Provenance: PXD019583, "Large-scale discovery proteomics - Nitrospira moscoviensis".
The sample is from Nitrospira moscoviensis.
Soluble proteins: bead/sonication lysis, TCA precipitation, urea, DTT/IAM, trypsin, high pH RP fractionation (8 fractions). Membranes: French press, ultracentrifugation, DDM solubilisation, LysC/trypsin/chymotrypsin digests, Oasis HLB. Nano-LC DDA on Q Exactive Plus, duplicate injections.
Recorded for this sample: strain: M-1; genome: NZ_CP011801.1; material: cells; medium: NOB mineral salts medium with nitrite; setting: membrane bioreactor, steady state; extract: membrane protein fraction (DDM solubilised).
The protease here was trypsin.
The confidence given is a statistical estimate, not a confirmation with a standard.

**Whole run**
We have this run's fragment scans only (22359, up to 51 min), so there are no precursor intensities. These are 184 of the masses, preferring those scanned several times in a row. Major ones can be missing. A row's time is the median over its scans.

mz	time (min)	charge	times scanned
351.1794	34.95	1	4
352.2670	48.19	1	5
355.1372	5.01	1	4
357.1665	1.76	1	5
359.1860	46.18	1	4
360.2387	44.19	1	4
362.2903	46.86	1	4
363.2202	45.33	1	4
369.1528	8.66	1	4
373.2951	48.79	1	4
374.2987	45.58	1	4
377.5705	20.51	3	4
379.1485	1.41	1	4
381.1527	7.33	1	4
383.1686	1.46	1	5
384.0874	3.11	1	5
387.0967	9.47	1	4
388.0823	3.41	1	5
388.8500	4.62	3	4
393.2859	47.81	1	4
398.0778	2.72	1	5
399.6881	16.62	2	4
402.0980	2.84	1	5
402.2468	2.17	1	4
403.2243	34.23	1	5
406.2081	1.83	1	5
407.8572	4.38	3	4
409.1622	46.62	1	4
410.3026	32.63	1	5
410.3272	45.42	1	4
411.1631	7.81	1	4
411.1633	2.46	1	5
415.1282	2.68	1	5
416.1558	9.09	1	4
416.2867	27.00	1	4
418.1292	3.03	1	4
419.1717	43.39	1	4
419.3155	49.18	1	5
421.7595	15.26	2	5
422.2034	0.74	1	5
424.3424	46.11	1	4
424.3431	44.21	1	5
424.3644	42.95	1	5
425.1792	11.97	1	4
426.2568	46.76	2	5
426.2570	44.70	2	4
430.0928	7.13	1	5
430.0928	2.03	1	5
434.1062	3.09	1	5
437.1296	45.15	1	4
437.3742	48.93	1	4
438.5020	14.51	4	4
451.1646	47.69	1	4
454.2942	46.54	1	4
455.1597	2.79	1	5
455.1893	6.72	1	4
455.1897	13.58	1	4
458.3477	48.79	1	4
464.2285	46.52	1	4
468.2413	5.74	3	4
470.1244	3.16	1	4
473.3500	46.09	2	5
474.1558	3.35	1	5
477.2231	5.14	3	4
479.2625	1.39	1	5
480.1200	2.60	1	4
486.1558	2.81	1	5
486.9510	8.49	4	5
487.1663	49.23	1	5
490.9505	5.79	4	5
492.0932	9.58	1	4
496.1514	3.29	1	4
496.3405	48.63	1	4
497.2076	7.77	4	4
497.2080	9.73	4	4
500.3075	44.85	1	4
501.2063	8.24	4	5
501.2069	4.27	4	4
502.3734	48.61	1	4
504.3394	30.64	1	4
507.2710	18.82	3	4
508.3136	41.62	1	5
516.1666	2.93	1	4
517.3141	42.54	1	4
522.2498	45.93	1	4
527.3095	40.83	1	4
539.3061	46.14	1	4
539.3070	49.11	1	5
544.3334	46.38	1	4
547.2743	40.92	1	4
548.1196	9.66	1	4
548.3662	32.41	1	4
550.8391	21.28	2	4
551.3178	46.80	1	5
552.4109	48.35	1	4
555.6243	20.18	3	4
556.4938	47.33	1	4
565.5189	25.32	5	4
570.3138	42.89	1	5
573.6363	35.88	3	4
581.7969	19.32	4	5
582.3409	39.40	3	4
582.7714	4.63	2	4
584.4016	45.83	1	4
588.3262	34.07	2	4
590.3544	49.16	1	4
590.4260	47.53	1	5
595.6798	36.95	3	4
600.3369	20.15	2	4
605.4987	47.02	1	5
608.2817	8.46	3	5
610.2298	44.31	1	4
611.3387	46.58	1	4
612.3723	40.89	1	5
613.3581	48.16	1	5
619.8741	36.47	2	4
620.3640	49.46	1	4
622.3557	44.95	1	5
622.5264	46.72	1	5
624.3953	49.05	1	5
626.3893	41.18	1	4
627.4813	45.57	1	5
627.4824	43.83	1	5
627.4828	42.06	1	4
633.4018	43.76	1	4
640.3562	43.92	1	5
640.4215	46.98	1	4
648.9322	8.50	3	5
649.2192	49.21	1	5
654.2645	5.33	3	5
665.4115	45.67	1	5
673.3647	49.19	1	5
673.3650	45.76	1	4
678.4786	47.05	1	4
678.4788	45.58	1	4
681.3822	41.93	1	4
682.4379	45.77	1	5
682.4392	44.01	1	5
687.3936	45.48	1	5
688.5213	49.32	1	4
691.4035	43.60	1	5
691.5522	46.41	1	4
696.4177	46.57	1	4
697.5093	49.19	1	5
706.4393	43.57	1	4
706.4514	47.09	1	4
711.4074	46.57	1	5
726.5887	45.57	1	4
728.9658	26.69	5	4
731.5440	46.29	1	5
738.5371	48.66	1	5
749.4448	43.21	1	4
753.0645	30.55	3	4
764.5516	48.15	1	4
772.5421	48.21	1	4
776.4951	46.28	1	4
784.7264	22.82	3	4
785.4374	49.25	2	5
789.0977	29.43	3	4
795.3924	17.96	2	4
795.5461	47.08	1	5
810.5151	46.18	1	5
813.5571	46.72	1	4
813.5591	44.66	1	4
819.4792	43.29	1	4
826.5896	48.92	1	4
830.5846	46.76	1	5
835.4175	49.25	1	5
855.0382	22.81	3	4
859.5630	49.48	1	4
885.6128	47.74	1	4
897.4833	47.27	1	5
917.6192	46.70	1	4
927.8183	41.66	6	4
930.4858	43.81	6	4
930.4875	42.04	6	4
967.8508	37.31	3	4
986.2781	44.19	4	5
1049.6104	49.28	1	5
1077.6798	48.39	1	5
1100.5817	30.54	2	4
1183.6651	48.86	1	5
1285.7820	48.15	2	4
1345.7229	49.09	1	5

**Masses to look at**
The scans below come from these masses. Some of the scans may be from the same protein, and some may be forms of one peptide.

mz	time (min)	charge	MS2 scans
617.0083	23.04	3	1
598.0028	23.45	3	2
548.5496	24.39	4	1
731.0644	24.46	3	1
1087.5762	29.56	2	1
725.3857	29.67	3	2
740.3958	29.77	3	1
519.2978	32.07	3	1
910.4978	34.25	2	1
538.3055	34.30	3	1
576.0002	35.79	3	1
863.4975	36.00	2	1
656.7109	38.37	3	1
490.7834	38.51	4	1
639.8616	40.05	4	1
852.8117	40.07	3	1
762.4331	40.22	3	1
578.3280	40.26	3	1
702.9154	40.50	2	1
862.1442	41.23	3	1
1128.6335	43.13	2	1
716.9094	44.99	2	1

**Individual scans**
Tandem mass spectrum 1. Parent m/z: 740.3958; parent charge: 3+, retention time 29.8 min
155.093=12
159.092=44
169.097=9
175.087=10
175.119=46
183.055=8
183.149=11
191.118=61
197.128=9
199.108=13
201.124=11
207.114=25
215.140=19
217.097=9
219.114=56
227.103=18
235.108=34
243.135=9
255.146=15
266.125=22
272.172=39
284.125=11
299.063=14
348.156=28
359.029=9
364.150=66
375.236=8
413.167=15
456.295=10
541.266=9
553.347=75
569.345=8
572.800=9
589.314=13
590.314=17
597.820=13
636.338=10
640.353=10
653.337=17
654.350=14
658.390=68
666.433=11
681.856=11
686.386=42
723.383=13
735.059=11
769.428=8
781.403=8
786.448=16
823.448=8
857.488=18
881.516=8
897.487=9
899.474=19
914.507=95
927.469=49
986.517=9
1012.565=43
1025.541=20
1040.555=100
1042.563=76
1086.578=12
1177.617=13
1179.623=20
Peak annotations:
175.12 y1 +R
375.24 y3 +TV
658.39 y6 +PSV
786.45 y7 +Q
857.49 y8 +A
914.51 y9 +G
1042.56 y10 +Q
1179.62 y11 +H
590.31 y11^2+
640.35 b5
927.47 b7 +TW
1040.56 b8 +L
1177.62 b9 +H
589.31 b9^2+
653.34 b10^2+ +Q
681.86 b11^2+ +G
781.40 b13^2+ +AQ
456.30 y4-H2O
769.43 y7-NH3
897.49 y9-NH3
1025.54 y10-NH3
723.38 b6-H2O
899.47 a7
1012.57 a8
197.13 internal LT-H2O
201.12 internal VT
215.14 internal LT
266.13 internal HQ
159.09 imm(W)
First choice: [+27.9949]-QDRVLTWLHQGAQPSVTVR
Assignment confidence: 60%
Alternatives: something else (40%)
Protein: Small ribosomal subunit protein bS16 (rpsP, A0A0K2GGK0), if the peptide is right

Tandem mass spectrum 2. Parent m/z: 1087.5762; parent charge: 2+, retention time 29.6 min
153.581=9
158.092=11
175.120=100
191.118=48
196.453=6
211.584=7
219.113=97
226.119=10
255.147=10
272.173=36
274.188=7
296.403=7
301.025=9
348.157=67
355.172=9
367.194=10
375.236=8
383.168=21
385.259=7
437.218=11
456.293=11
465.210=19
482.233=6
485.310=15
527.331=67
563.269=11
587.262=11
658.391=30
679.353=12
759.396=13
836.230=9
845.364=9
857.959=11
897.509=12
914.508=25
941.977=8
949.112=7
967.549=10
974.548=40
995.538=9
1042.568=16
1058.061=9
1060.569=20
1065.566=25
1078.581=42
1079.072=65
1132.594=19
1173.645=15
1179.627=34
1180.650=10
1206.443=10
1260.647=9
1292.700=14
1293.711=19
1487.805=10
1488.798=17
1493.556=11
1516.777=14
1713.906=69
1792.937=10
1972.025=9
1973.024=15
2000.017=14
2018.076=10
Peak annotations:
175.12 y1 +R
274.19 y2 +V
375.24 y3 +T
658.39 y6 +PSV
914.51 y9 +GAQ
1042.57 y10 +Q
1179.63 y11 +H
1292.70 y12 +L
974.55 y17^2+
383.17 b3 +[-17.0265]-QDR
482.23 b4 +V
995.54 b8
1132.59 b9 +H
1260.65 b10 +Q
1516.78 b13 +GAQ
2000.02 b18
158.09 y1-NH3
456.29 y4-H2O
465.21 b4-NH3
941.98 b17-H2O^2+
355.17 a3
1078.58 prec-H2O^2+
1079.07 prec-NH3^2+
226.12 internal QP
1293.71 y12 13C
First choice: [-17.0265]-QDRVLTWLHQGAQPSVTVR
Assignment confidence: 99%
Alternatives: none found
Protein: Small ribosomal subunit protein bS16 (rpsP, A0A0K2GGK0)

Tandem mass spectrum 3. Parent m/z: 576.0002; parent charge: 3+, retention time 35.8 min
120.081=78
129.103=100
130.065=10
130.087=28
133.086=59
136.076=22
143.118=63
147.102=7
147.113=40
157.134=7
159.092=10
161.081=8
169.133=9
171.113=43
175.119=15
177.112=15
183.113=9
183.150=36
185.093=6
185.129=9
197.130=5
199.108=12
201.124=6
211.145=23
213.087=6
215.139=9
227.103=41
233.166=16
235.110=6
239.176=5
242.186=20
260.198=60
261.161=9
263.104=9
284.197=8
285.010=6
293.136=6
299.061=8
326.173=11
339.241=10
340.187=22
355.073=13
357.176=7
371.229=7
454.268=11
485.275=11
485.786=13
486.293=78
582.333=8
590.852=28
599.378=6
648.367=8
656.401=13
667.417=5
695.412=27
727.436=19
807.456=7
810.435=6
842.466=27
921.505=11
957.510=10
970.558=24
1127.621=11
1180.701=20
Peak annotations:
147.11 y1 +K
260.20 y2 +L
486.29 y4 +PE
599.38 y5 +L
656.40 y6 +G
727.44 y7 +A
842.47 y8 +D
970.56 y9 +K
485.79 y9^2+
1180.70 y11 +PL
590.85 y11^2+
648.37 y12^2+ +D
171.11 b2 +LG
284.20 b3 +I
1127.62 b11
129.10 y1-H2O
130.09 y1-NH3
242.19 y2-H2O
371.23 y3-H2O
582.33 y11-NH3^2+
143.12 a2
183.15 internal PL-CO
185.09 internal DP-CO
199.11 internal PE-CO
211.15 internal PL
213.09 internal DP
227.10 internal PE
233.17 internal IF-CO
235.11 internal FD-CO
261.16 internal IF
263.10 internal FD
326.17 internal DPL
339.24 internal PLK
340.19 internal LPE
357.18 internal DAGL
454.27 internal DPLK
120.08 imm(F)
First choice: LGIFDPLKDAGLPELK
Assignment confidence: 99%
Alternatives: none found
Protein: Small ribosomal subunit protein bS16 (rpsP, A0A0K2GGK0)

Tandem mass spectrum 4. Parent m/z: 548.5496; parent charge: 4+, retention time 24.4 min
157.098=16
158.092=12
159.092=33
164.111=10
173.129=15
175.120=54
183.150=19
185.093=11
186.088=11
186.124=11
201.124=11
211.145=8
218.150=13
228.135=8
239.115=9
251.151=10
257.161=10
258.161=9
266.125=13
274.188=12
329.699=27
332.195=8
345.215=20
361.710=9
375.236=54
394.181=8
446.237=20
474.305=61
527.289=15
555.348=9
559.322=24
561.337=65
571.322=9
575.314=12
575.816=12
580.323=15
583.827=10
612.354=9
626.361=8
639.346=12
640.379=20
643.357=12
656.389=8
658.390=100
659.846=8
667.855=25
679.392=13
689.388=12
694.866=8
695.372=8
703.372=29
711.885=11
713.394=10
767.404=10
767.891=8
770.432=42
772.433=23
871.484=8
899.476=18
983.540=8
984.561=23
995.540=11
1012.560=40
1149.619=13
Against scan 2, this peptide measures about 17.03 Da heavier. The peaks in common include that scan's y1, y2, y3 and y6. Moved by the same mass: scan 2's b8 to 1012.56, b9 to 1149.62.
Peak annotations:
175.12 y1 +R
274.19 y2 +V
375.24 y3 +T
474.31 y4 +V
561.34 y5 +S
658.39 y6 +P
329.70 y6^2+
527.29 y14^3+
612.35 b5
713.39 b6 +T
899.48 b7 +W
1012.56 b8 +L
1149.62 b9 +H
575.31 b9^2+
639.35 b10^2+ +Q
667.86 b11^2+ +G
703.37 b12^2+ +A
767.40 b13^2+ +Q
158.09 y1-NH3
257.16 y2-NH3
640.38 y6-H2O
995.54 b8-NH3
694.87 b12-NH3^2+
871.48 a7
984.56 a8
157.10 internal PS-CO
173.13 internal VT-CO
185.09 internal PS
186.09 internal QG
201.12 internal VT
251.15 internal LH
266.13 internal HQ
394.18 internal HQGA
159.09 imm(W)
575.82 b9^2+ 13C
695.37 b12-NH3^2+ 13C
First choice: QDRVLTWLHQGAQPSVTVR
Assignment confidence: 99%
Alternatives: none found
Protein: Small ribosomal subunit protein bS16 (rpsP, A0A0K2GGK0)

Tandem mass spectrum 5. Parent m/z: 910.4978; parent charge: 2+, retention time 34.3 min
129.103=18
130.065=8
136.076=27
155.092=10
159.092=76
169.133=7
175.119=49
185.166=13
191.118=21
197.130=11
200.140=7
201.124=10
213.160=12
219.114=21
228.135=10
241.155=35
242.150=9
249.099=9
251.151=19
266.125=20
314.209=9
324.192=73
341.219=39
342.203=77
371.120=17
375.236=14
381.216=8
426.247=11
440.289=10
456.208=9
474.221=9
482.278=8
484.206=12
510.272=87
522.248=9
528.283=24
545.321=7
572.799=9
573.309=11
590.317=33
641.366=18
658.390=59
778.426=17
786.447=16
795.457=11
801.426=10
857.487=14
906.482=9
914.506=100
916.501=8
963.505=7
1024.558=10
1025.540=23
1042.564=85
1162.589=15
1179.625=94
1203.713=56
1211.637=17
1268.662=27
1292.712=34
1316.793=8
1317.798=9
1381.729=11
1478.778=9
Compared with scan 4, the neutral mass is about 371.19 Da lighter. Recurring here: that scan's y1, y3 and y6. Shifted by that mass: scan 4's b6 to 342.20 (b3 here), b7 to 528.28 (b4 here), b8 to 641.37 (b5 here), b9 to 778.43 (b6 here).
Peak annotations:
175.12 y1 +R
375.24 y3 +TV
658.39 y6 +PSV
786.45 y7 +Q
857.49 y8 +A
914.51 y9 +G
1042.56 y10 +Q
1179.63 y11 +H
590.32 y11^2+
1292.71 y12 +L
1478.78 y13 +W
241.16 b2 +[+27.9949]-VL
342.20 b3 +T
528.28 b4 +W
641.37 b5 +L
778.43 b6 +H
906.48 b7 +Q
963.51 b8 +G
1024.56 y10-H2O
1025.54 y10-NH3
324.19 b3-H2O
510.27 b4-H2O
572.80 b10-H2O^2+
213.16 a2
314.21 a3
201.12 internal VT
251.15 internal LH
266.13 internal HQ
159.09 imm(W)
First choice: [+27.9949]-VLTWLHQGAQPSVTVR
Assignment confidence: 90%
Alternatives: none found
Protein: Small ribosomal subunit protein bS16 (rpsP, A0A0K2GGK0)

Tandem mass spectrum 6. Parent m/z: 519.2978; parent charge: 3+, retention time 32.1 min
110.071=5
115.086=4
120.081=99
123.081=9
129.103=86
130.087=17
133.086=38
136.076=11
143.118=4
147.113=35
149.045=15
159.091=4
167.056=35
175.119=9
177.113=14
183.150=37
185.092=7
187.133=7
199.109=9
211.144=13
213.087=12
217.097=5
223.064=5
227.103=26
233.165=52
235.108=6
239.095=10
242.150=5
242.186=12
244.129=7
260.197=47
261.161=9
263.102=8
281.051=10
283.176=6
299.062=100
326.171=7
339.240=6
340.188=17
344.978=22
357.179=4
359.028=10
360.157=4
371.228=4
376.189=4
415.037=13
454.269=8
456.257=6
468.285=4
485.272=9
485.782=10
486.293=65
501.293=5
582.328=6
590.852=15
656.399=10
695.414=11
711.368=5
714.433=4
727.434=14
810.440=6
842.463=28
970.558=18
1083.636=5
Relative to scan 3, this peptide measures about 170.11 Da lighter. Shared peaks include scan 3's y2, y4, y6, y7, y8, y9, y9^2+ and y11^2+.
Peak annotations:
147.11 y1 +K
260.20 y2 +L
486.29 y4 +PE
656.40 y6 +GL
727.43 y7 +A
842.46 y8 +D
970.56 y9 +K
485.78 y9^2+
1083.64 y10 +L
590.85 y11^2+ +P
261.16 b2 +IF
376.19 b3 +D
129.10 y1-H2O
130.09 y1-NH3
242.19 y2-H2O
371.23 y3-H2O
468.29 y4-H2O
233.17 a2
183.15 internal PL-CO
185.09 internal DP-CO
199.11 internal PE-CO
211.14 internal PL
213.09 internal DP
227.10 internal PE
235.11 internal FD-CO
242.15 internal AGL
244.13 internal KD
263.10 internal FD
326.17 internal DPL
339.24 internal PLK
340.19 internal LPE
357.18 internal DAGL
360.16 internal FDP
454.27 internal DPLK
582.33 internal PLKDAG
120.08 imm(F)
First choice: IFDPLKDAGLPELK
Assignment confidence: 99%
Alternatives: none found
Protein: Small ribosomal subunit protein bS16 (rpsP, A0A0K2GGK0)

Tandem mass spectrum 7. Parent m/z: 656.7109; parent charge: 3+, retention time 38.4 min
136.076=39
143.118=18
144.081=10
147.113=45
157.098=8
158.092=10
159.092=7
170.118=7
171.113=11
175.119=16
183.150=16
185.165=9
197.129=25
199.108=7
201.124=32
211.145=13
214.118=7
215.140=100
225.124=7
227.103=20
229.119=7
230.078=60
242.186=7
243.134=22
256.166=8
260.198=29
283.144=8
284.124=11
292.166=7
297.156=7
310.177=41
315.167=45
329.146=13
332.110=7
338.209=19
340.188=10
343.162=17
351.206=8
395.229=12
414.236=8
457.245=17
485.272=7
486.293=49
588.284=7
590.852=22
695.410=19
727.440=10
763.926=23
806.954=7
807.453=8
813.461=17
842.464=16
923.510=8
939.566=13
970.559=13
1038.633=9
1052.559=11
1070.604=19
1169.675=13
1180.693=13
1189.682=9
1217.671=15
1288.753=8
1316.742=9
Relative to scan 3, the neutral mass is about 242.13 Da heavier. Recurring here: scan 3's y1, y2, y4, y7, y8, y9, y11 and y11^2+.
Peak annotations:
147.11 y1 +K
260.20 y2 +L
486.29 y4 +PE
727.44 y7 +AGL
842.46 y8 +D
970.56 y9 +K
1180.69 y11 +PL
590.85 y11^2+
806.95 y15^2+
243.13 b2 +EI
242.19 y2-H2O
225.12 b2-H2O
338.21 b3-H2O
395.23 b4-H2O
215.14 a2
315.17 internal KDA
340.19 internal LPE
807.45 y15^2+ 13C
First choice: EILGIFDPLKDAGLPELK
Assignment confidence: 99%
Alternatives: none found
Protein: Small ribosomal subunit protein bS16 (rpsP, A0A0K2GGK0)

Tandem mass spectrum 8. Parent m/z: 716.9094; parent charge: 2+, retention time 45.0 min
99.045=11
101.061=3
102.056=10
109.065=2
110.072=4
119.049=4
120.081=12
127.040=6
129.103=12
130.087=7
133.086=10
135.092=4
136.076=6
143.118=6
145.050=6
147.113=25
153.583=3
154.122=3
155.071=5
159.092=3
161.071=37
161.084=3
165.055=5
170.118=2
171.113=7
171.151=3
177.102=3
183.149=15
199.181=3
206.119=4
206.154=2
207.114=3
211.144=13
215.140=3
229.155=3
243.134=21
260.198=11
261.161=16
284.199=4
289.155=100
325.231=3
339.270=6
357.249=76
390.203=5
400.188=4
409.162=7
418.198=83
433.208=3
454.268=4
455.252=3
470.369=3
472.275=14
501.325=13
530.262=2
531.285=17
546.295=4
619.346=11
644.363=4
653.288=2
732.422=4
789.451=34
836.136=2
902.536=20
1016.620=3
Peak annotations:
147.11 y1 +K
260.20 y2 +L
357.25 y3 +P
472.28 y4 +D
619.35 y5 +F
732.42 y6 +I
789.45 y7 +G
902.54 y8 +L
289.16 b2 +[+27.9949]-FL
418.20 b3 +E
531.29 b4 +I
644.36 b5 +L
129.10 y1-H2O
130.09 y1-NH3
454.27 y4-H2O
455.25 y4-NH3
400.19 b3-H2O
261.16 a2
390.20 a3
143.12 internal LG-CO
171.11 internal LG
183.15 internal PL-CO
211.14 internal PL
215.14 internal LE-CO
243.13 internal LE
284.20 internal ILG
433.21 internal GIFD
102.06 imm(E)
120.08 imm(F)
First choice: [+27.9949]-FLEILGIFDPLK
Assignment confidence: 85%
Alternatives: something else (15%)
Protein: Small ribosomal subunit protein bS16 (rpsP, A0A0K2GGK0)

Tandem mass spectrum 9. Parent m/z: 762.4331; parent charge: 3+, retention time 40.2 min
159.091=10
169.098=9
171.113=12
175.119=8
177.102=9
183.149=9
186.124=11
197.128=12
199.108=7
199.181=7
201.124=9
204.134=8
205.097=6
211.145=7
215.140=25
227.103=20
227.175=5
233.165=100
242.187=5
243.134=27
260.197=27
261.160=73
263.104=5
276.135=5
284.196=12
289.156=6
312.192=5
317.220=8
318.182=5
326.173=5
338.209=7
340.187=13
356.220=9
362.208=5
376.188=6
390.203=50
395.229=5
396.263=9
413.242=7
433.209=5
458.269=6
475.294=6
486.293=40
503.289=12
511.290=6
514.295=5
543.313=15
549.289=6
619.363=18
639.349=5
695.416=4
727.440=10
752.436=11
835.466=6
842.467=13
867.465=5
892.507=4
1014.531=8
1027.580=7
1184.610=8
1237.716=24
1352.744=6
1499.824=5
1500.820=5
Compared with scan 7, this peptide measures about 317.17 Da heavier. Recurring here: scan 7's y2, y4, y7 and y8.
Peak annotations:
260.20 y2 +LK
486.29 y4 +PE
727.44 y7 +AGL
842.47 y8 +D
1027.58 y9 +K[+57.0215]
514.30 y9^2+
1237.72 y11 +PL
619.36 y11^2+
1352.74 y12 +D
1499.82 y13 +F
835.47 y15^2+ +GI
261.16 b2 +FL
390.20 b3 +E
503.29 b4 +I
242.19 y2-H2O
233.17 a2
362.21 a3
475.29 a4
171.11 internal LG
183.15 internal PL-CO
199.11 internal PE-CO
199.18 internal IL-CO
211.15 internal PL
215.14 internal LE-CO
227.10 internal PE
227.18 internal IL
243.13 internal LE
263.10 internal FD
284.20 internal ILG
318.18 internal GIF
326.17 internal DPL
338.21 internal LEI-H2O
340.19 internal LPE
356.22 internal LEI
376.19 internal IFD
396.26 internal PLK[+57.0215]
413.24 internal EILG
433.21 internal GIFD
511.29 internal DPLK[+57.0215]
639.35 internal PLK[+57.0215]DAG
1500.82 y13 13C
First choice: FLEILGIFDPLK[+57.0215]DAGLPELK
Assignment confidence: 75%
Alternatives: something else (25%)
Protein: Small ribosomal subunit protein bS16 (rpsP, A0A0K2GGK0), if the peptide is right

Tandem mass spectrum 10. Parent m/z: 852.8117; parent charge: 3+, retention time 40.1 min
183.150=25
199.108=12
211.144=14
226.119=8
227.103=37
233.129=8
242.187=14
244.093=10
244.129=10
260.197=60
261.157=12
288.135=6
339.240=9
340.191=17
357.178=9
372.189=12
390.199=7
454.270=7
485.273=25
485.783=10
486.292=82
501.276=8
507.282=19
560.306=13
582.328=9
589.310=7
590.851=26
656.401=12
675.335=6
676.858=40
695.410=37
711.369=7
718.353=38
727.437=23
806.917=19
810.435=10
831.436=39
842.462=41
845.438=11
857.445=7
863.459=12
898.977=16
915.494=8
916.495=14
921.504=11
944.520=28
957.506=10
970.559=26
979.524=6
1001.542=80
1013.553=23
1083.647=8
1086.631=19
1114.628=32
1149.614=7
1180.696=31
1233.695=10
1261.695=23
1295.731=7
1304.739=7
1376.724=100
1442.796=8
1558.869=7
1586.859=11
Compared with scan 7, this peptide measures about 588.30 Da heavier. The peaks in common include that scan's y2, y4, y7, y8, y9, y11 and y11^2+. Moved by the same mass: that scan's b2 to 831.44 (b7 here).
Peak annotations:
260.20 y2 +LK
486.29 y4 +PE
656.40 y6 +GL
727.44 y7 +A
842.46 y8 +D
970.56 y9 +K
485.78 y9^2+
1083.65 y10 +L
1180.70 y11 +P
590.85 y11^2+
1295.73 y12 +D
1442.80 y13 +F
589.31 b5
718.35 b6 +E
831.44 b7 +I
944.52 b8 +L
1001.54 b9 +G
501.28 b9^2+
1114.63 b10 +I
1261.70 b11 +F
1376.72 b12 +D
1586.86 b14 +PL
915.49 b16^2+ +KD
979.52 b18^2+ +AG
242.19 y2-H2O
1086.63 a10
1233.70 a11
1558.87 a14
183.15 internal PL-CO
199.11 internal PE-CO
211.14 internal PL
227.10 internal PE
244.09 internal DAG
244.13 internal KD
339.24 internal PLK
357.18 internal DAGL
372.19 internal KDAG
454.27 internal DPLK
582.33 internal PLKDAG
First choice: DGRFLEILGIFDPLKDAGLPELK
Assignment confidence: 99%
Alternatives: none found
Protein: Small ribosomal subunit protein bS16 (rpsP, A0A0K2GGK0)
Looks chimeric with: RIEVRFPDPGANPYLAFSAMLM[+15.9949]AGLDGIENK (4+), giving y2 261.16, y3 390.20, y5 560.31, y6 675.34, y8 845.44, b8 1013.55

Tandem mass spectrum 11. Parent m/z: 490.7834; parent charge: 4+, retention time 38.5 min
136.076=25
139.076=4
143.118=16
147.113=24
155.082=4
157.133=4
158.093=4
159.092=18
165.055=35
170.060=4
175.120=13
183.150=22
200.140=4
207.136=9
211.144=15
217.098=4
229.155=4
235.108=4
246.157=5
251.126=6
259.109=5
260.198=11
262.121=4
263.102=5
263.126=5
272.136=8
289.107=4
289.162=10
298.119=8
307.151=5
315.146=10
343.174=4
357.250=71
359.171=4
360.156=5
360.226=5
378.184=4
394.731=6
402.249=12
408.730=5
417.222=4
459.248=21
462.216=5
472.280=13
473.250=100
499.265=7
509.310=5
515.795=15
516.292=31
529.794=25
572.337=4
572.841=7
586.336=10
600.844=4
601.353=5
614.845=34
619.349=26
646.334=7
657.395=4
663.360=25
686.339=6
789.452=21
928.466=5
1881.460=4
Compared with scan 8, this peptide measures about 527.30 Da heavier. Recurring here: scan 8's y1, y2, y3, y4, y5 and y7.
Peak annotations:
147.11 y1 +K
260.20 y2 +L
357.25 y3 +P
472.28 y4 +D
619.35 y5 +F
789.45 y7 +GI
572.84 y10^2+ +EIL
343.17 b3 +ARD
408.73 b7^2+
473.25 b8^2+ +E
529.79 b9^2+ +I
586.34 b10^2+ +L
614.85 b11^2+ +G
686.34 b6-NH3
928.47 b8-NH3
183.15 internal PL-CO
211.14 internal PL
235.11 internal FD-CO
263.10 internal FD
272.14 internal RD
360.16 internal FDP
First choice: ARDGRFLEILGIFDPLK
Assignment confidence: 99%
Alternatives: none found
Protein: Small ribosomal subunit protein bS16 (rpsP, A0A0K2GGK0)

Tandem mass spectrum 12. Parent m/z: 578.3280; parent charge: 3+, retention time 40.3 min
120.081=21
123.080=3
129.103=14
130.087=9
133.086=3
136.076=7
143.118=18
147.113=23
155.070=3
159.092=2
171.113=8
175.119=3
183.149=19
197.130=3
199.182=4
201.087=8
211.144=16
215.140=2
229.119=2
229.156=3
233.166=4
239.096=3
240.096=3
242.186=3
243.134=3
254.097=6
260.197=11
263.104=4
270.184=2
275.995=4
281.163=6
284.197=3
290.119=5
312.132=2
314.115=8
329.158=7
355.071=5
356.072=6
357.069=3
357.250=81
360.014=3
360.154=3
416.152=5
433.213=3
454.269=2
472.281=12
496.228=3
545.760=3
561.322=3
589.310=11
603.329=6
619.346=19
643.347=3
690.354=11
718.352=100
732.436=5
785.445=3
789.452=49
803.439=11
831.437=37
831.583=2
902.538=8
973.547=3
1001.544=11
Against scan 11, this peptide measures about 227.14 Da lighter. Shared peaks include that scan's y1, y2, y3, y4, y5 and y7.
Peak annotations:
147.11 y1 +K
260.20 y2 +L
357.25 y3 +P
472.28 y4 +D
619.35 y5 +F
732.44 y6 +I
789.45 y7 +G
902.54 y8 +L
329.16 b3 +DGR
589.31 b5 +FL
718.35 b6 +E
831.44 b7 +I
1001.54 b9 +LG
129.10 y1-H2O
130.09 y1-NH3
242.19 y2-H2O
454.27 y4-H2O
312.13 b3-NH3
690.35 a6
803.44 a7
973.55 a9
143.12 internal LG-CO
171.11 internal LG
183.15 internal PL-CO
211.14 internal PL
215.14 internal LE-CO
243.13 internal LE
263.10 internal FD
284.20 internal ILG
360.15 internal FDP
120.08 imm(F)
First choice: DGRFLEILGIFDPLK
Assignment confidence: 99%
Alternatives: none found
Protein: Small ribosomal subunit protein bS16 (rpsP, A0A0K2GGK0)

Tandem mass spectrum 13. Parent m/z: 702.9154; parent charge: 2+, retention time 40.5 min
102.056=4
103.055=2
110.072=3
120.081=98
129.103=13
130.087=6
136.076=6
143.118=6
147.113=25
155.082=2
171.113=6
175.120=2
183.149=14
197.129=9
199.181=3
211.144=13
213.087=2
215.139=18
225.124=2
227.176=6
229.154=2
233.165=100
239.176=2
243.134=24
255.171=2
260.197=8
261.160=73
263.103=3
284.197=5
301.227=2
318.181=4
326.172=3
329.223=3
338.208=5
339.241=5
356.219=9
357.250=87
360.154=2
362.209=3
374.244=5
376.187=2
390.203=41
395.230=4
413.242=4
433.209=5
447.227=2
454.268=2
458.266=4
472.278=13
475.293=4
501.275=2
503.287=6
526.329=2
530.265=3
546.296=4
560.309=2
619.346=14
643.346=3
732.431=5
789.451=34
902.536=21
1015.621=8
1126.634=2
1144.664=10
Compared with scan 8, the neutral mass is about 27.99 Da lighter. Recurring here: that scan's y1, y2, y3, y4, y5, y6, y7 and y8. Moved by the same mass: scan 8's b2 to 261.16, b3 to 390.20, b4 to 503.29.
Peak annotations:
147.11 y1 +K
260.20 y2 +L
357.25 y3 +P
472.28 y4 +D
619.35 y5 +F
732.43 y6 +I
789.45 y7 +G
395.23 y7^2+
902.54 y8 +L
1015.62 y9 +I
1144.66 y10 +E
261.16 b2 +FL
390.20 b3 +E
503.29 b4 +I
129.10 y1-H2O
130.09 y1-NH3
339.24 y3-H2O
454.27 y4-H2O
233.17 a2
362.21 a3
475.29 a4
143.12 internal LG-CO
171.11 internal LG
183.15 internal PL-CO
199.18 internal IL-CO
211.14 internal PL
213.09 internal DP
215.14 internal LE-CO
225.12 internal LE-H2O
227.18 internal IL
243.13 internal LE
263.10 internal FD
284.20 internal ILG
318.18 internal GIF
326.17 internal DPL
338.21 internal LEI-H2O
356.22 internal LEI
360.15 internal FDP
376.19 internal IFD
413.24 internal EILG
433.21 internal GIFD
102.06 imm(E)
120.08 imm(F)
First choice: FLEILGIFDPLK
Assignment confidence: 99%
Alternatives: none found
Protein: Small ribosomal subunit protein bS16 (rpsP, A0A0K2GGK0)

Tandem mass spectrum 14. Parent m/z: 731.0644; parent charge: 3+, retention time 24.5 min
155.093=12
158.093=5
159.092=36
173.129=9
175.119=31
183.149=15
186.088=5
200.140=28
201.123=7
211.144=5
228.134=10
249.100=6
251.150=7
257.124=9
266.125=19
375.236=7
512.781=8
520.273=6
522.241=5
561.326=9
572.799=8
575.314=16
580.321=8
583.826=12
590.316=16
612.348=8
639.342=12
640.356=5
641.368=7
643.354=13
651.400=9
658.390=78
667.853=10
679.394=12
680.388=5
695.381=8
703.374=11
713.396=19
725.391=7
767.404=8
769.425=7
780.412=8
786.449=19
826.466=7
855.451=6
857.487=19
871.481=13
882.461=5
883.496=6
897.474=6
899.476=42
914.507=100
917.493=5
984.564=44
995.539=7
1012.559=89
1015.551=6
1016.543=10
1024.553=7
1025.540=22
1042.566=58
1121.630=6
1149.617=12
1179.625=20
Same neutral mass as scan 4, at another charge and at about the same time. Recurring here: that scan's b9^2+, b10^2+, b11^2+, b12^2+, b13^2+, y1, y3 and y6.
Peak annotations:
175.12 y1 +R
375.24 y3 +TV
658.39 y6 +PSV
786.45 y7 +Q
857.49 y8 +A
914.51 y9 +G
1042.57 y10 +Q
1179.63 y11 +H
590.32 y11^2+
612.35 b5
713.40 b6 +T
899.48 b7 +W
1012.56 b8 +L
1149.62 b9 +H
575.31 b9^2+
639.34 b10^2+ +Q
667.85 b11^2+ +G
703.37 b12^2+ +A
767.40 b13^2+ +Q
158.09 y1-NH3
641.37 y6-NH3
769.43 y7-NH3
897.47 y9-NH3
1024.55 y10-H2O
1025.54 y10-NH3
512.78 y10-H2O^2+
695.38 b6-H2O
995.54 b8-NH3
871.48 a7
984.56 a8
1121.63 a9
725.39 prec-NH3^3+
173.13 internal VT-CO
186.09 internal QG
201.12 internal VT
251.15 internal LH
257.12 internal QGA
266.13 internal HQ
159.09 imm(W)
First choice: QDRVLTWLHQGAQPSVTVR
Assignment confidence: 99%
Alternatives: none found
Protein: Small ribosomal subunit protein bS16 (rpsP, A0A0K2GGK0)

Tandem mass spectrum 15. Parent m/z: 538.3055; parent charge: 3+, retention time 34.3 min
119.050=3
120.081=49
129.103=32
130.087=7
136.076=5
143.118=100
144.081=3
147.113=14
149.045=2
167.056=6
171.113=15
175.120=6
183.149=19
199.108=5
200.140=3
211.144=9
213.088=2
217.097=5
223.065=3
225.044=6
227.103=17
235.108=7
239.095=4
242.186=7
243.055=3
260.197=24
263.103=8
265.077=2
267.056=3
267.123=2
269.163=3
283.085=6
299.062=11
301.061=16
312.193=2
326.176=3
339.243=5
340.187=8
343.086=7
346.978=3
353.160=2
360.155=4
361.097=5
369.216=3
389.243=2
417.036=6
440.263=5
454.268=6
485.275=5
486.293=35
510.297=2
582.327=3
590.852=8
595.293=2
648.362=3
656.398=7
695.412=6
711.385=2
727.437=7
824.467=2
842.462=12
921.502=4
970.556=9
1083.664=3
Relative to scan 6, this peptide measures about 57.02 Da heavier. Shared peaks include scan 6's y1, y2, y4, y6, y7, y8, y9 and y11^2+.
Peak annotations:
147.11 y1 +K
260.20 y2 +L
389.24 y3 +E
486.29 y4 +P
656.40 y6 +GL
727.44 y7 +A
842.46 y8 +D
970.56 y9 +K
590.85 y11^2+ +PL
648.36 y12^2+ +D
171.11 b2 +GI
129.10 y1-H2O
130.09 y1-NH3
242.19 y2-H2O
143.12 a2
183.15 internal PL-CO
199.11 internal PE-CO
211.14 internal PL
213.09 internal DP
227.10 internal PE
235.11 internal FD-CO
263.10 internal FD
340.19 internal LPE
360.16 internal FDP
454.27 internal DPLK
582.33 internal PLKDAG
120.08 imm(F)
First choice: GIFDPLKDAGLPELK
Assignment confidence: 99%
Alternatives: none found
Protein: Small ribosomal subunit protein bS16 (rpsP, A0A0K2GGK0)

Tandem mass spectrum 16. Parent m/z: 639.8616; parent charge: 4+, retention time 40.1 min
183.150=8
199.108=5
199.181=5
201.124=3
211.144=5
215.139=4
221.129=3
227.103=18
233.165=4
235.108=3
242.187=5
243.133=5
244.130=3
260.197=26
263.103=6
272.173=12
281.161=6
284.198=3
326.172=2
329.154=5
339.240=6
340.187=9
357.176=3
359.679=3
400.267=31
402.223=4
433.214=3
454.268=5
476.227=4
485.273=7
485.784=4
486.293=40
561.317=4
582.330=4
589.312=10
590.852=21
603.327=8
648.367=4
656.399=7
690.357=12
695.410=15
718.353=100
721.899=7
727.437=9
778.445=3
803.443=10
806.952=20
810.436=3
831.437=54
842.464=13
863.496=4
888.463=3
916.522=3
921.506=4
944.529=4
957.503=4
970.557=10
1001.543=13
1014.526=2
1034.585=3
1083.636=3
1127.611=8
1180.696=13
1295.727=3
The same neutral mass as scan 10, in a different charge state and at about the same time. Shared peaks include scan 10's y7, y8, y9, y9^2+, y10, y11, y11^2+ and y12.
Peak annotations:
260.20 y2 +LK
486.29 y4 +PE
656.40 y6 +GL
727.44 y7 +A
842.46 y8 +D
970.56 y9 +K
485.78 y9^2+
1083.64 y10 +L
1180.70 y11 +P
590.85 y11^2+
1295.73 y12 +D
648.37 y12^2+
721.90 y13^2+ +F
778.45 y14^2+ +I
806.95 y15^2+ +G
863.50 y16^2+ +L
329.15 b3 +DGR
476.23 b4 +F
589.31 b5 +L
718.35 b6 +E
359.68 b6^2+
831.44 b7 +I
944.53 b8 +L
1001.54 b9 +G
242.19 y2-H2O
561.32 a5
690.36 a6
803.44 a7
916.52 a8
183.15 internal PL-CO
199.11 internal PE-CO
211.14 internal PL
215.14 internal LE-CO
227.10 internal PE
235.11 internal FD-CO
243.13 internal LE
244.13 internal KD
263.10 internal FD
284.20 internal ILG
326.17 internal DPL
339.24 internal PLK
340.19 internal LPE
357.18 internal DAGL
454.27 internal DPLK
582.33 internal PLKDAG
First choice: DGRFLEILGIFDPLKDAGLPELK
Assignment confidence: 99%
Alternatives: none found
Protein: Small ribosomal subunit protein bS16 (rpsP, A0A0K2GGK0)

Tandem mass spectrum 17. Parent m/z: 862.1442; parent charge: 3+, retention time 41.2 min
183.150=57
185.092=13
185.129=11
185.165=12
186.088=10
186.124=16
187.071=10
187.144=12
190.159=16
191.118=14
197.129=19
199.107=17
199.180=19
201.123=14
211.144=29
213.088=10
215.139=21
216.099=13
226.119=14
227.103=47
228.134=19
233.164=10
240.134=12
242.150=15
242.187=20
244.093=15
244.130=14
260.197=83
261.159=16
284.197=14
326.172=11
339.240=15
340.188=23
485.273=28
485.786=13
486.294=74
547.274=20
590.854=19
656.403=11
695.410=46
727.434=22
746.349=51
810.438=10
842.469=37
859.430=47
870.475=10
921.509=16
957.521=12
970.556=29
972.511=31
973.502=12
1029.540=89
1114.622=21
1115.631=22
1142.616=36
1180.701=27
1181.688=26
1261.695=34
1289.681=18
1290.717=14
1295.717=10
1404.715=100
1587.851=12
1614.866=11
Peak annotations: no assignments
First choice: no confident match

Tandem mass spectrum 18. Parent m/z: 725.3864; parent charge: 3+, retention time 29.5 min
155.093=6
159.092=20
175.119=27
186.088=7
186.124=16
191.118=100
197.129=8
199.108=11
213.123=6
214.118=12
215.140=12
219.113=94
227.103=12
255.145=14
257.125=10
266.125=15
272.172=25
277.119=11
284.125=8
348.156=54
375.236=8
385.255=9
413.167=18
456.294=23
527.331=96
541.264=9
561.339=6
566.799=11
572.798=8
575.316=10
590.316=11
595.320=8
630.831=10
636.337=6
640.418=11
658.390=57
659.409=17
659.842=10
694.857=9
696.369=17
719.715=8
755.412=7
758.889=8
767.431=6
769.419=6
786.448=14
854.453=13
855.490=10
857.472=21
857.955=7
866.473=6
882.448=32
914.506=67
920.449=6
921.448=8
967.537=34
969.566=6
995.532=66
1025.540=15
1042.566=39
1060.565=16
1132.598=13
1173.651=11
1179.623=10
The same neutral mass as scan 2, at another charge and at about the same time. Shared peaks include that scan's b8, b9, y1, y3, y6, y9, y10 and y11.
Peak annotations:
175.12 y1 +R
375.24 y3 +TV
561.34 y5 +SV
658.39 y6 +P
786.45 y7 +Q
914.51 y9 +GA
1042.57 y10 +Q
1179.62 y11 +H
590.32 y11^2+
595.32 b5
696.37 b6 +T
882.45 b7 +W
995.53 b8 +L
1132.60 b9 +H
566.80 b9^2+
630.83 b10^2+ +Q
694.86 b12^2+ +GA
758.89 b13^2+ +Q
456.29 y4-H2O
769.42 y7-NH3
1025.54 y10-NH3
854.45 a7
967.54 a8
719.72 prec-NH3^3+
186.09 internal QG
197.13 internal LT-H2O
215.14 internal LT
257.13 internal QGA
266.13 internal HQ
159.09 imm(W)
First choice: [-17.0265]-QDRVLTWLHQGAQPSVTVR
Assignment confidence: 99%
Alternatives: none found
Protein: Small ribosomal subunit protein bS16 (rpsP, A0A0K2GGK0)

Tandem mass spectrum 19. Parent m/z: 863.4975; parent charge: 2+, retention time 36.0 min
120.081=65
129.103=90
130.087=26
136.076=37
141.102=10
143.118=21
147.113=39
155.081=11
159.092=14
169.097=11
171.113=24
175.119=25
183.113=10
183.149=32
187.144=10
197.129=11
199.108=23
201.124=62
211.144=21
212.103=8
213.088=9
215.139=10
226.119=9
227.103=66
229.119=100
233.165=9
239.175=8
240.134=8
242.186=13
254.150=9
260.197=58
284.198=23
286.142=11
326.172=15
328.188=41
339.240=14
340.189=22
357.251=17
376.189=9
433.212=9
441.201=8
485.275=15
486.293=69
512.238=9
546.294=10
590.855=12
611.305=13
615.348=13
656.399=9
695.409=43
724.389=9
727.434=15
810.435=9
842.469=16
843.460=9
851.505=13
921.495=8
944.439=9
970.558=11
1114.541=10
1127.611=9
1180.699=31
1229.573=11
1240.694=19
Same neutral mass as scan 3, in a different charge state and at about the same time. Shared peaks include scan 3's y2, y4, y6, y7, y8, y9, y11 and y11^2+.
Peak annotations:
147.11 y1 +K
260.20 y2 +L
486.29 y4 +PE
656.40 y6 +GL
727.43 y7 +A
842.47 y8 +D
970.56 y9 +K
1180.70 y11 +PL
590.86 y11^2+
171.11 b2 +LG
284.20 b3 +I
546.29 b5 +FD
1127.61 b11
1240.69 b12 +L
129.10 y1-H2O
130.09 y1-NH3
242.19 y2-H2O
143.12 a2
326.17 internal DPL
339.24 internal PLK
340.19 internal LPE
376.19 internal IFD
433.21 internal GIFD
120.08 imm(F)
First choice: LGIFDPLKDAGLPELK
Assignment confidence: 99%
Alternatives: none found
Protein: Small ribosomal subunit protein bS16 (rpsP, A0A0K2GGK0)

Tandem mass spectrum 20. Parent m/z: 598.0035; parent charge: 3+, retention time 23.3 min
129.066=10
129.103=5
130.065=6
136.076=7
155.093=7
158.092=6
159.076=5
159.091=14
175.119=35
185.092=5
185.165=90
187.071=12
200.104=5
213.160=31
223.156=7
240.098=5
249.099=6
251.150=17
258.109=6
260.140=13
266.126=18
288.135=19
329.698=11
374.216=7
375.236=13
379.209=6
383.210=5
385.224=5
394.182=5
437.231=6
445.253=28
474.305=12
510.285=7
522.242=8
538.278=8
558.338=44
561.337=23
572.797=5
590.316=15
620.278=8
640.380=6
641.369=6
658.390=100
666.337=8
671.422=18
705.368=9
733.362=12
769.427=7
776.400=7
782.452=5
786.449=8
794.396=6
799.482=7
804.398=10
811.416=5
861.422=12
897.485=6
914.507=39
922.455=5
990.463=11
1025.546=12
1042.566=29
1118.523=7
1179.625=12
Against scan 5, the neutral mass is about 27.99 Da lighter. The peaks in common include that scan's y1, y3, y6, y7, y9, y10, y11 and y11^2+. Moved by the same mass: scan 5's b2 to 213.16.
Peak annotations:
175.12 y1 +R
375.24 y3 +TV
474.31 y4 +V
561.34 y5 +S
658.39 y6 +P
329.70 y6^2+
786.45 y7 +Q
914.51 y9 +GA
1042.57 y10 +Q
1179.63 y11 +H
590.32 y11^2+
213.16 b2 +VL
158.09 y1-NH3
640.38 y6-H2O
641.37 y6-NH3
769.43 y7-NH3
897.49 y9-NH3
1025.55 y10-NH3
185.17 a2
129.07 internal GA
185.09 internal PS
200.10 internal AQ
223.16 internal LH-CO
251.15 internal LH
260.14 internal TW-CO
266.13 internal HQ
288.14 internal TW
379.21 internal LHQ
394.18 internal HQGA
437.23 internal WLH
538.28 internal TWLH
159.09 imm(W)
First choice: VLTWLHQGAQPSVTVR
Assignment confidence: 99%
Alternatives: none found
Protein: Small ribosomal subunit protein bS16 (rpsP, A0A0K2GGK0)

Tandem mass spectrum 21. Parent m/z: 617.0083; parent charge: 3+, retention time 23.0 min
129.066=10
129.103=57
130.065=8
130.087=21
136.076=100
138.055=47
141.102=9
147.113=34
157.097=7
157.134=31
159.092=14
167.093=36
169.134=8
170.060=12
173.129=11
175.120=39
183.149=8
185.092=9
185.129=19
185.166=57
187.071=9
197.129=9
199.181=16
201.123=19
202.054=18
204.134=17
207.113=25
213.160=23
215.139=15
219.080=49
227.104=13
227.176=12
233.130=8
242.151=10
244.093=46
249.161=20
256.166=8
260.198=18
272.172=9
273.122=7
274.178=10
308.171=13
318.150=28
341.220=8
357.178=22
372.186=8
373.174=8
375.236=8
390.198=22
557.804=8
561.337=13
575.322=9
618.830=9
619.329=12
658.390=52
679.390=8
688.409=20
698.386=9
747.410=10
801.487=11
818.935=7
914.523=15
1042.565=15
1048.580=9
Relative to scan 20, the neutral mass is about 57.01 Da heavier. Recurring here: scan 20's b2, y1, y3, y5, y6 and y10. Shifted by that mass, divided by the ion's charge: that scan's y11^2+ to 618.83.
Peak annotations:
175.12 y1 +R
375.24 y3 +TV
561.34 y5 +SV
658.39 y6 +P
1042.57 y10
618.83 y11^2+ +H[+57.0215]
818.94 y14^2+ +TWL
213.16 b2 +VL
185.17 a2
159.09 imm(W)
619.33 y11^2+ 13C
First choice: VLTWLH[+57.0215]QGAQPSVTVR
Assignment confidence: 75%
Alternatives: something else (25%)
Protein: Small ribosomal subunit protein bS16 (rpsP, A0A0K2GGK0), if the peptide is right

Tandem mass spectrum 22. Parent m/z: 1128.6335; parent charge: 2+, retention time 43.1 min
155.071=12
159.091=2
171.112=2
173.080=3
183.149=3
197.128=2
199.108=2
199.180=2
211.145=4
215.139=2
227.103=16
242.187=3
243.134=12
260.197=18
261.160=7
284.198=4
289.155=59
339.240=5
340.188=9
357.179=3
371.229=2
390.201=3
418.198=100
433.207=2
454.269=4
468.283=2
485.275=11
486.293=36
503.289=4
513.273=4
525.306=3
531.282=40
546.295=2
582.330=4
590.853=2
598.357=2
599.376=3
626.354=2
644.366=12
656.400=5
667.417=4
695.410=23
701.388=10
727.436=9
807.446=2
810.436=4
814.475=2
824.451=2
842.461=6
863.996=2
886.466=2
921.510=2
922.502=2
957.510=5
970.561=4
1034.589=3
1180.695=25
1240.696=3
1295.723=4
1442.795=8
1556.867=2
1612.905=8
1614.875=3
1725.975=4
Compared with scan 8, this peptide measures about 823.45 Da heavier. The peaks in common include scan 8's b2, b3, b4, b5 and y2. Shifted by that mass: that scan's y1 to 970.56 (y9 here), y3 to 1180.70 (y11 here), y4 to 1295.72 (y12 here), y5 to 1442.80 (y13 here), y7 to 1612.91 (y15 here).
Peak annotations:
260.20 y2 +LK
486.29 y4 +PE
599.38 y5 +L
656.40 y6 +G
727.44 y7 +A
842.46 y8 +D
970.56 y9 +K
1180.70 y11 +PL
590.85 y11^2+
1295.72 y12 +D
1442.80 y13 +F
1612.91 y15 +GI
1725.98 y16 +L
289.16 b2 +[+27.9949]-FL
418.20 b3 +E
531.28 b4 +I
644.37 b5 +L
701.39 b6 +G
814.48 b7 +I
242.19 y2-H2O
371.23 y3-H2O
468.28 y4-H2O
824.45 y8-H2O
513.27 b4-H2O
626.35 b5-H2O
261.16 a2
390.20 a3
503.29 a4
171.11 internal LG
183.15 internal PL-CO
199.11 internal PE-CO
211.15 internal PL
215.14 internal LE-CO
227.10 internal PE
243.13 internal LE
284.20 internal ILG
339.24 internal PLK
340.19 internal LPE
357.18 internal DAGL
433.21 internal GIFD
454.27 internal DPLK
525.31 internal PLKDA
582.33 internal PLKDAG
First choice: [+27.9949]-FLEILGIFDPLKDAGLPELK
Assignment confidence: 90%
Alternatives: none found
Protein: Small ribosomal subunit protein bS16 (rpsP, A0A0K2GGK0)

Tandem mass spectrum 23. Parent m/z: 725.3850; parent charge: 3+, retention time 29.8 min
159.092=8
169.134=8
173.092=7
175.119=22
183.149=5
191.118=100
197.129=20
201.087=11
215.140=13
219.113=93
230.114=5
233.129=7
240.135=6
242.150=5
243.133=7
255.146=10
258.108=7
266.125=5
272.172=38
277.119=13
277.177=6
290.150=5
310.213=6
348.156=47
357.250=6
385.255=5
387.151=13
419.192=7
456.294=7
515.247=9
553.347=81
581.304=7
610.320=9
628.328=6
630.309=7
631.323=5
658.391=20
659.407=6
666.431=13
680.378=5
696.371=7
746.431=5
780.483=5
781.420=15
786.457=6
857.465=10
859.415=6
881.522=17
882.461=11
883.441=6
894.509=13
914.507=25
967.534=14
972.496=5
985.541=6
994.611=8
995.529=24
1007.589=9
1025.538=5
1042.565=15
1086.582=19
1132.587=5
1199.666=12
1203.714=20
Same precursor as scan 18 and at about the same time. Recurring here: that scan's b7, b8, b9, y1, y6, y7, y9 and y10.
Peak annotations:
175.12 y1 +R
658.39 y6
786.46 y7 +Q
914.51 y9 +GA
1042.57 y10 +Q
696.37 b6
882.46 b7 +W
995.53 b8 +L
1132.59 b9 +H
456.29 y4-H2O
1025.54 y10-NH3
581.30 y11-H2O^2+
781.42 y14-H2O^2+
967.53 a8
159.09 imm(W)
First choice: [-17.0265]-QDRVLTWLHQGAQPSVTVR
Assignment confidence: 90%
Alternatives: none found
Protein: Small ribosomal subunit protein bS16 (rpsP, A0A0K2GGK0)
Looks chimeric with: TQKEGDSIIPVIITVYKDR (3+), giving b2 230.11, y5 680.38, b8 859.42, y7 894.51, b9 972.50, y8 1007.59, y10 1203.71

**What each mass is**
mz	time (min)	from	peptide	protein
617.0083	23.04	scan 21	VLTWLH[+57.0215]QGAQPSVTVR (uncertain)	rpsP, if the peptide is right
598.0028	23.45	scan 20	VLTWLHQGAQPSVTVR	rpsP
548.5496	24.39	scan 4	QDRVLTWLHQGAQPSVTVR	rpsP
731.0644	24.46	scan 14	QDRVLTWLHQGAQPSVTVR	rpsP
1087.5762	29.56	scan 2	[-17.0265]-QDRVLTWLHQGAQPSVTVR	rpsP
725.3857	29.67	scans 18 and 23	[-17.0265]-QDRVLTWLHQGAQPSVTVR	rpsP
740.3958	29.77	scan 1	[+27.9949]-QDRVLTWLHQGAQPSVTVR (uncertain)	rpsP, if the peptide is right
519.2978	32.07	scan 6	IFDPLKDAGLPELK	rpsP
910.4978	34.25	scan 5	[+27.9949]-VLTWLHQGAQPSVTVR	rpsP
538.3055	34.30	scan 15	GIFDPLKDAGLPELK	rpsP
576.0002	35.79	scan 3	LGIFDPLKDAGLPELK	rpsP
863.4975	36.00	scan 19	LGIFDPLKDAGLPELK	rpsP
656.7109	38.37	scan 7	EILGIFDPLKDAGLPELK	rpsP
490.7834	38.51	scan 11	ARDGRFLEILGIFDPLK	rpsP
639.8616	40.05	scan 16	DGRFLEILGIFDPLKDAGLPELK	rpsP
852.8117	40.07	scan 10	DGRFLEILGIFDPLKDAGLPELK	rpsP
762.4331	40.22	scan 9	FLEILGIFDPLK[+57.0215]DAGLPELK (uncertain)	rpsP, if the peptide is right
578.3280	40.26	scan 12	DGRFLEILGIFDPLK	rpsP
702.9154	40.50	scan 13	FLEILGIFDPLK	rpsP
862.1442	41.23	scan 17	not assigned	-
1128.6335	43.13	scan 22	[+27.9949]-FLEILGIFDPLKDAGLPELK	rpsP
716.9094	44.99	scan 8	[+27.9949]-FLEILGIFDPLK	rpsP

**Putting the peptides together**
- Scans 2, 3, 4, 5, 6, 7, 8, 10, 11, 12, 13, 14, 15, 16, 18, 19, 20, 22 and 23: 11 peptides of Small ribosomal subunit protein bS16 (rpsP, A0A0K2GGK0). These scans cover residues 28-71 of its 96 residues. Scans 1, 9 and 21 may belong here too.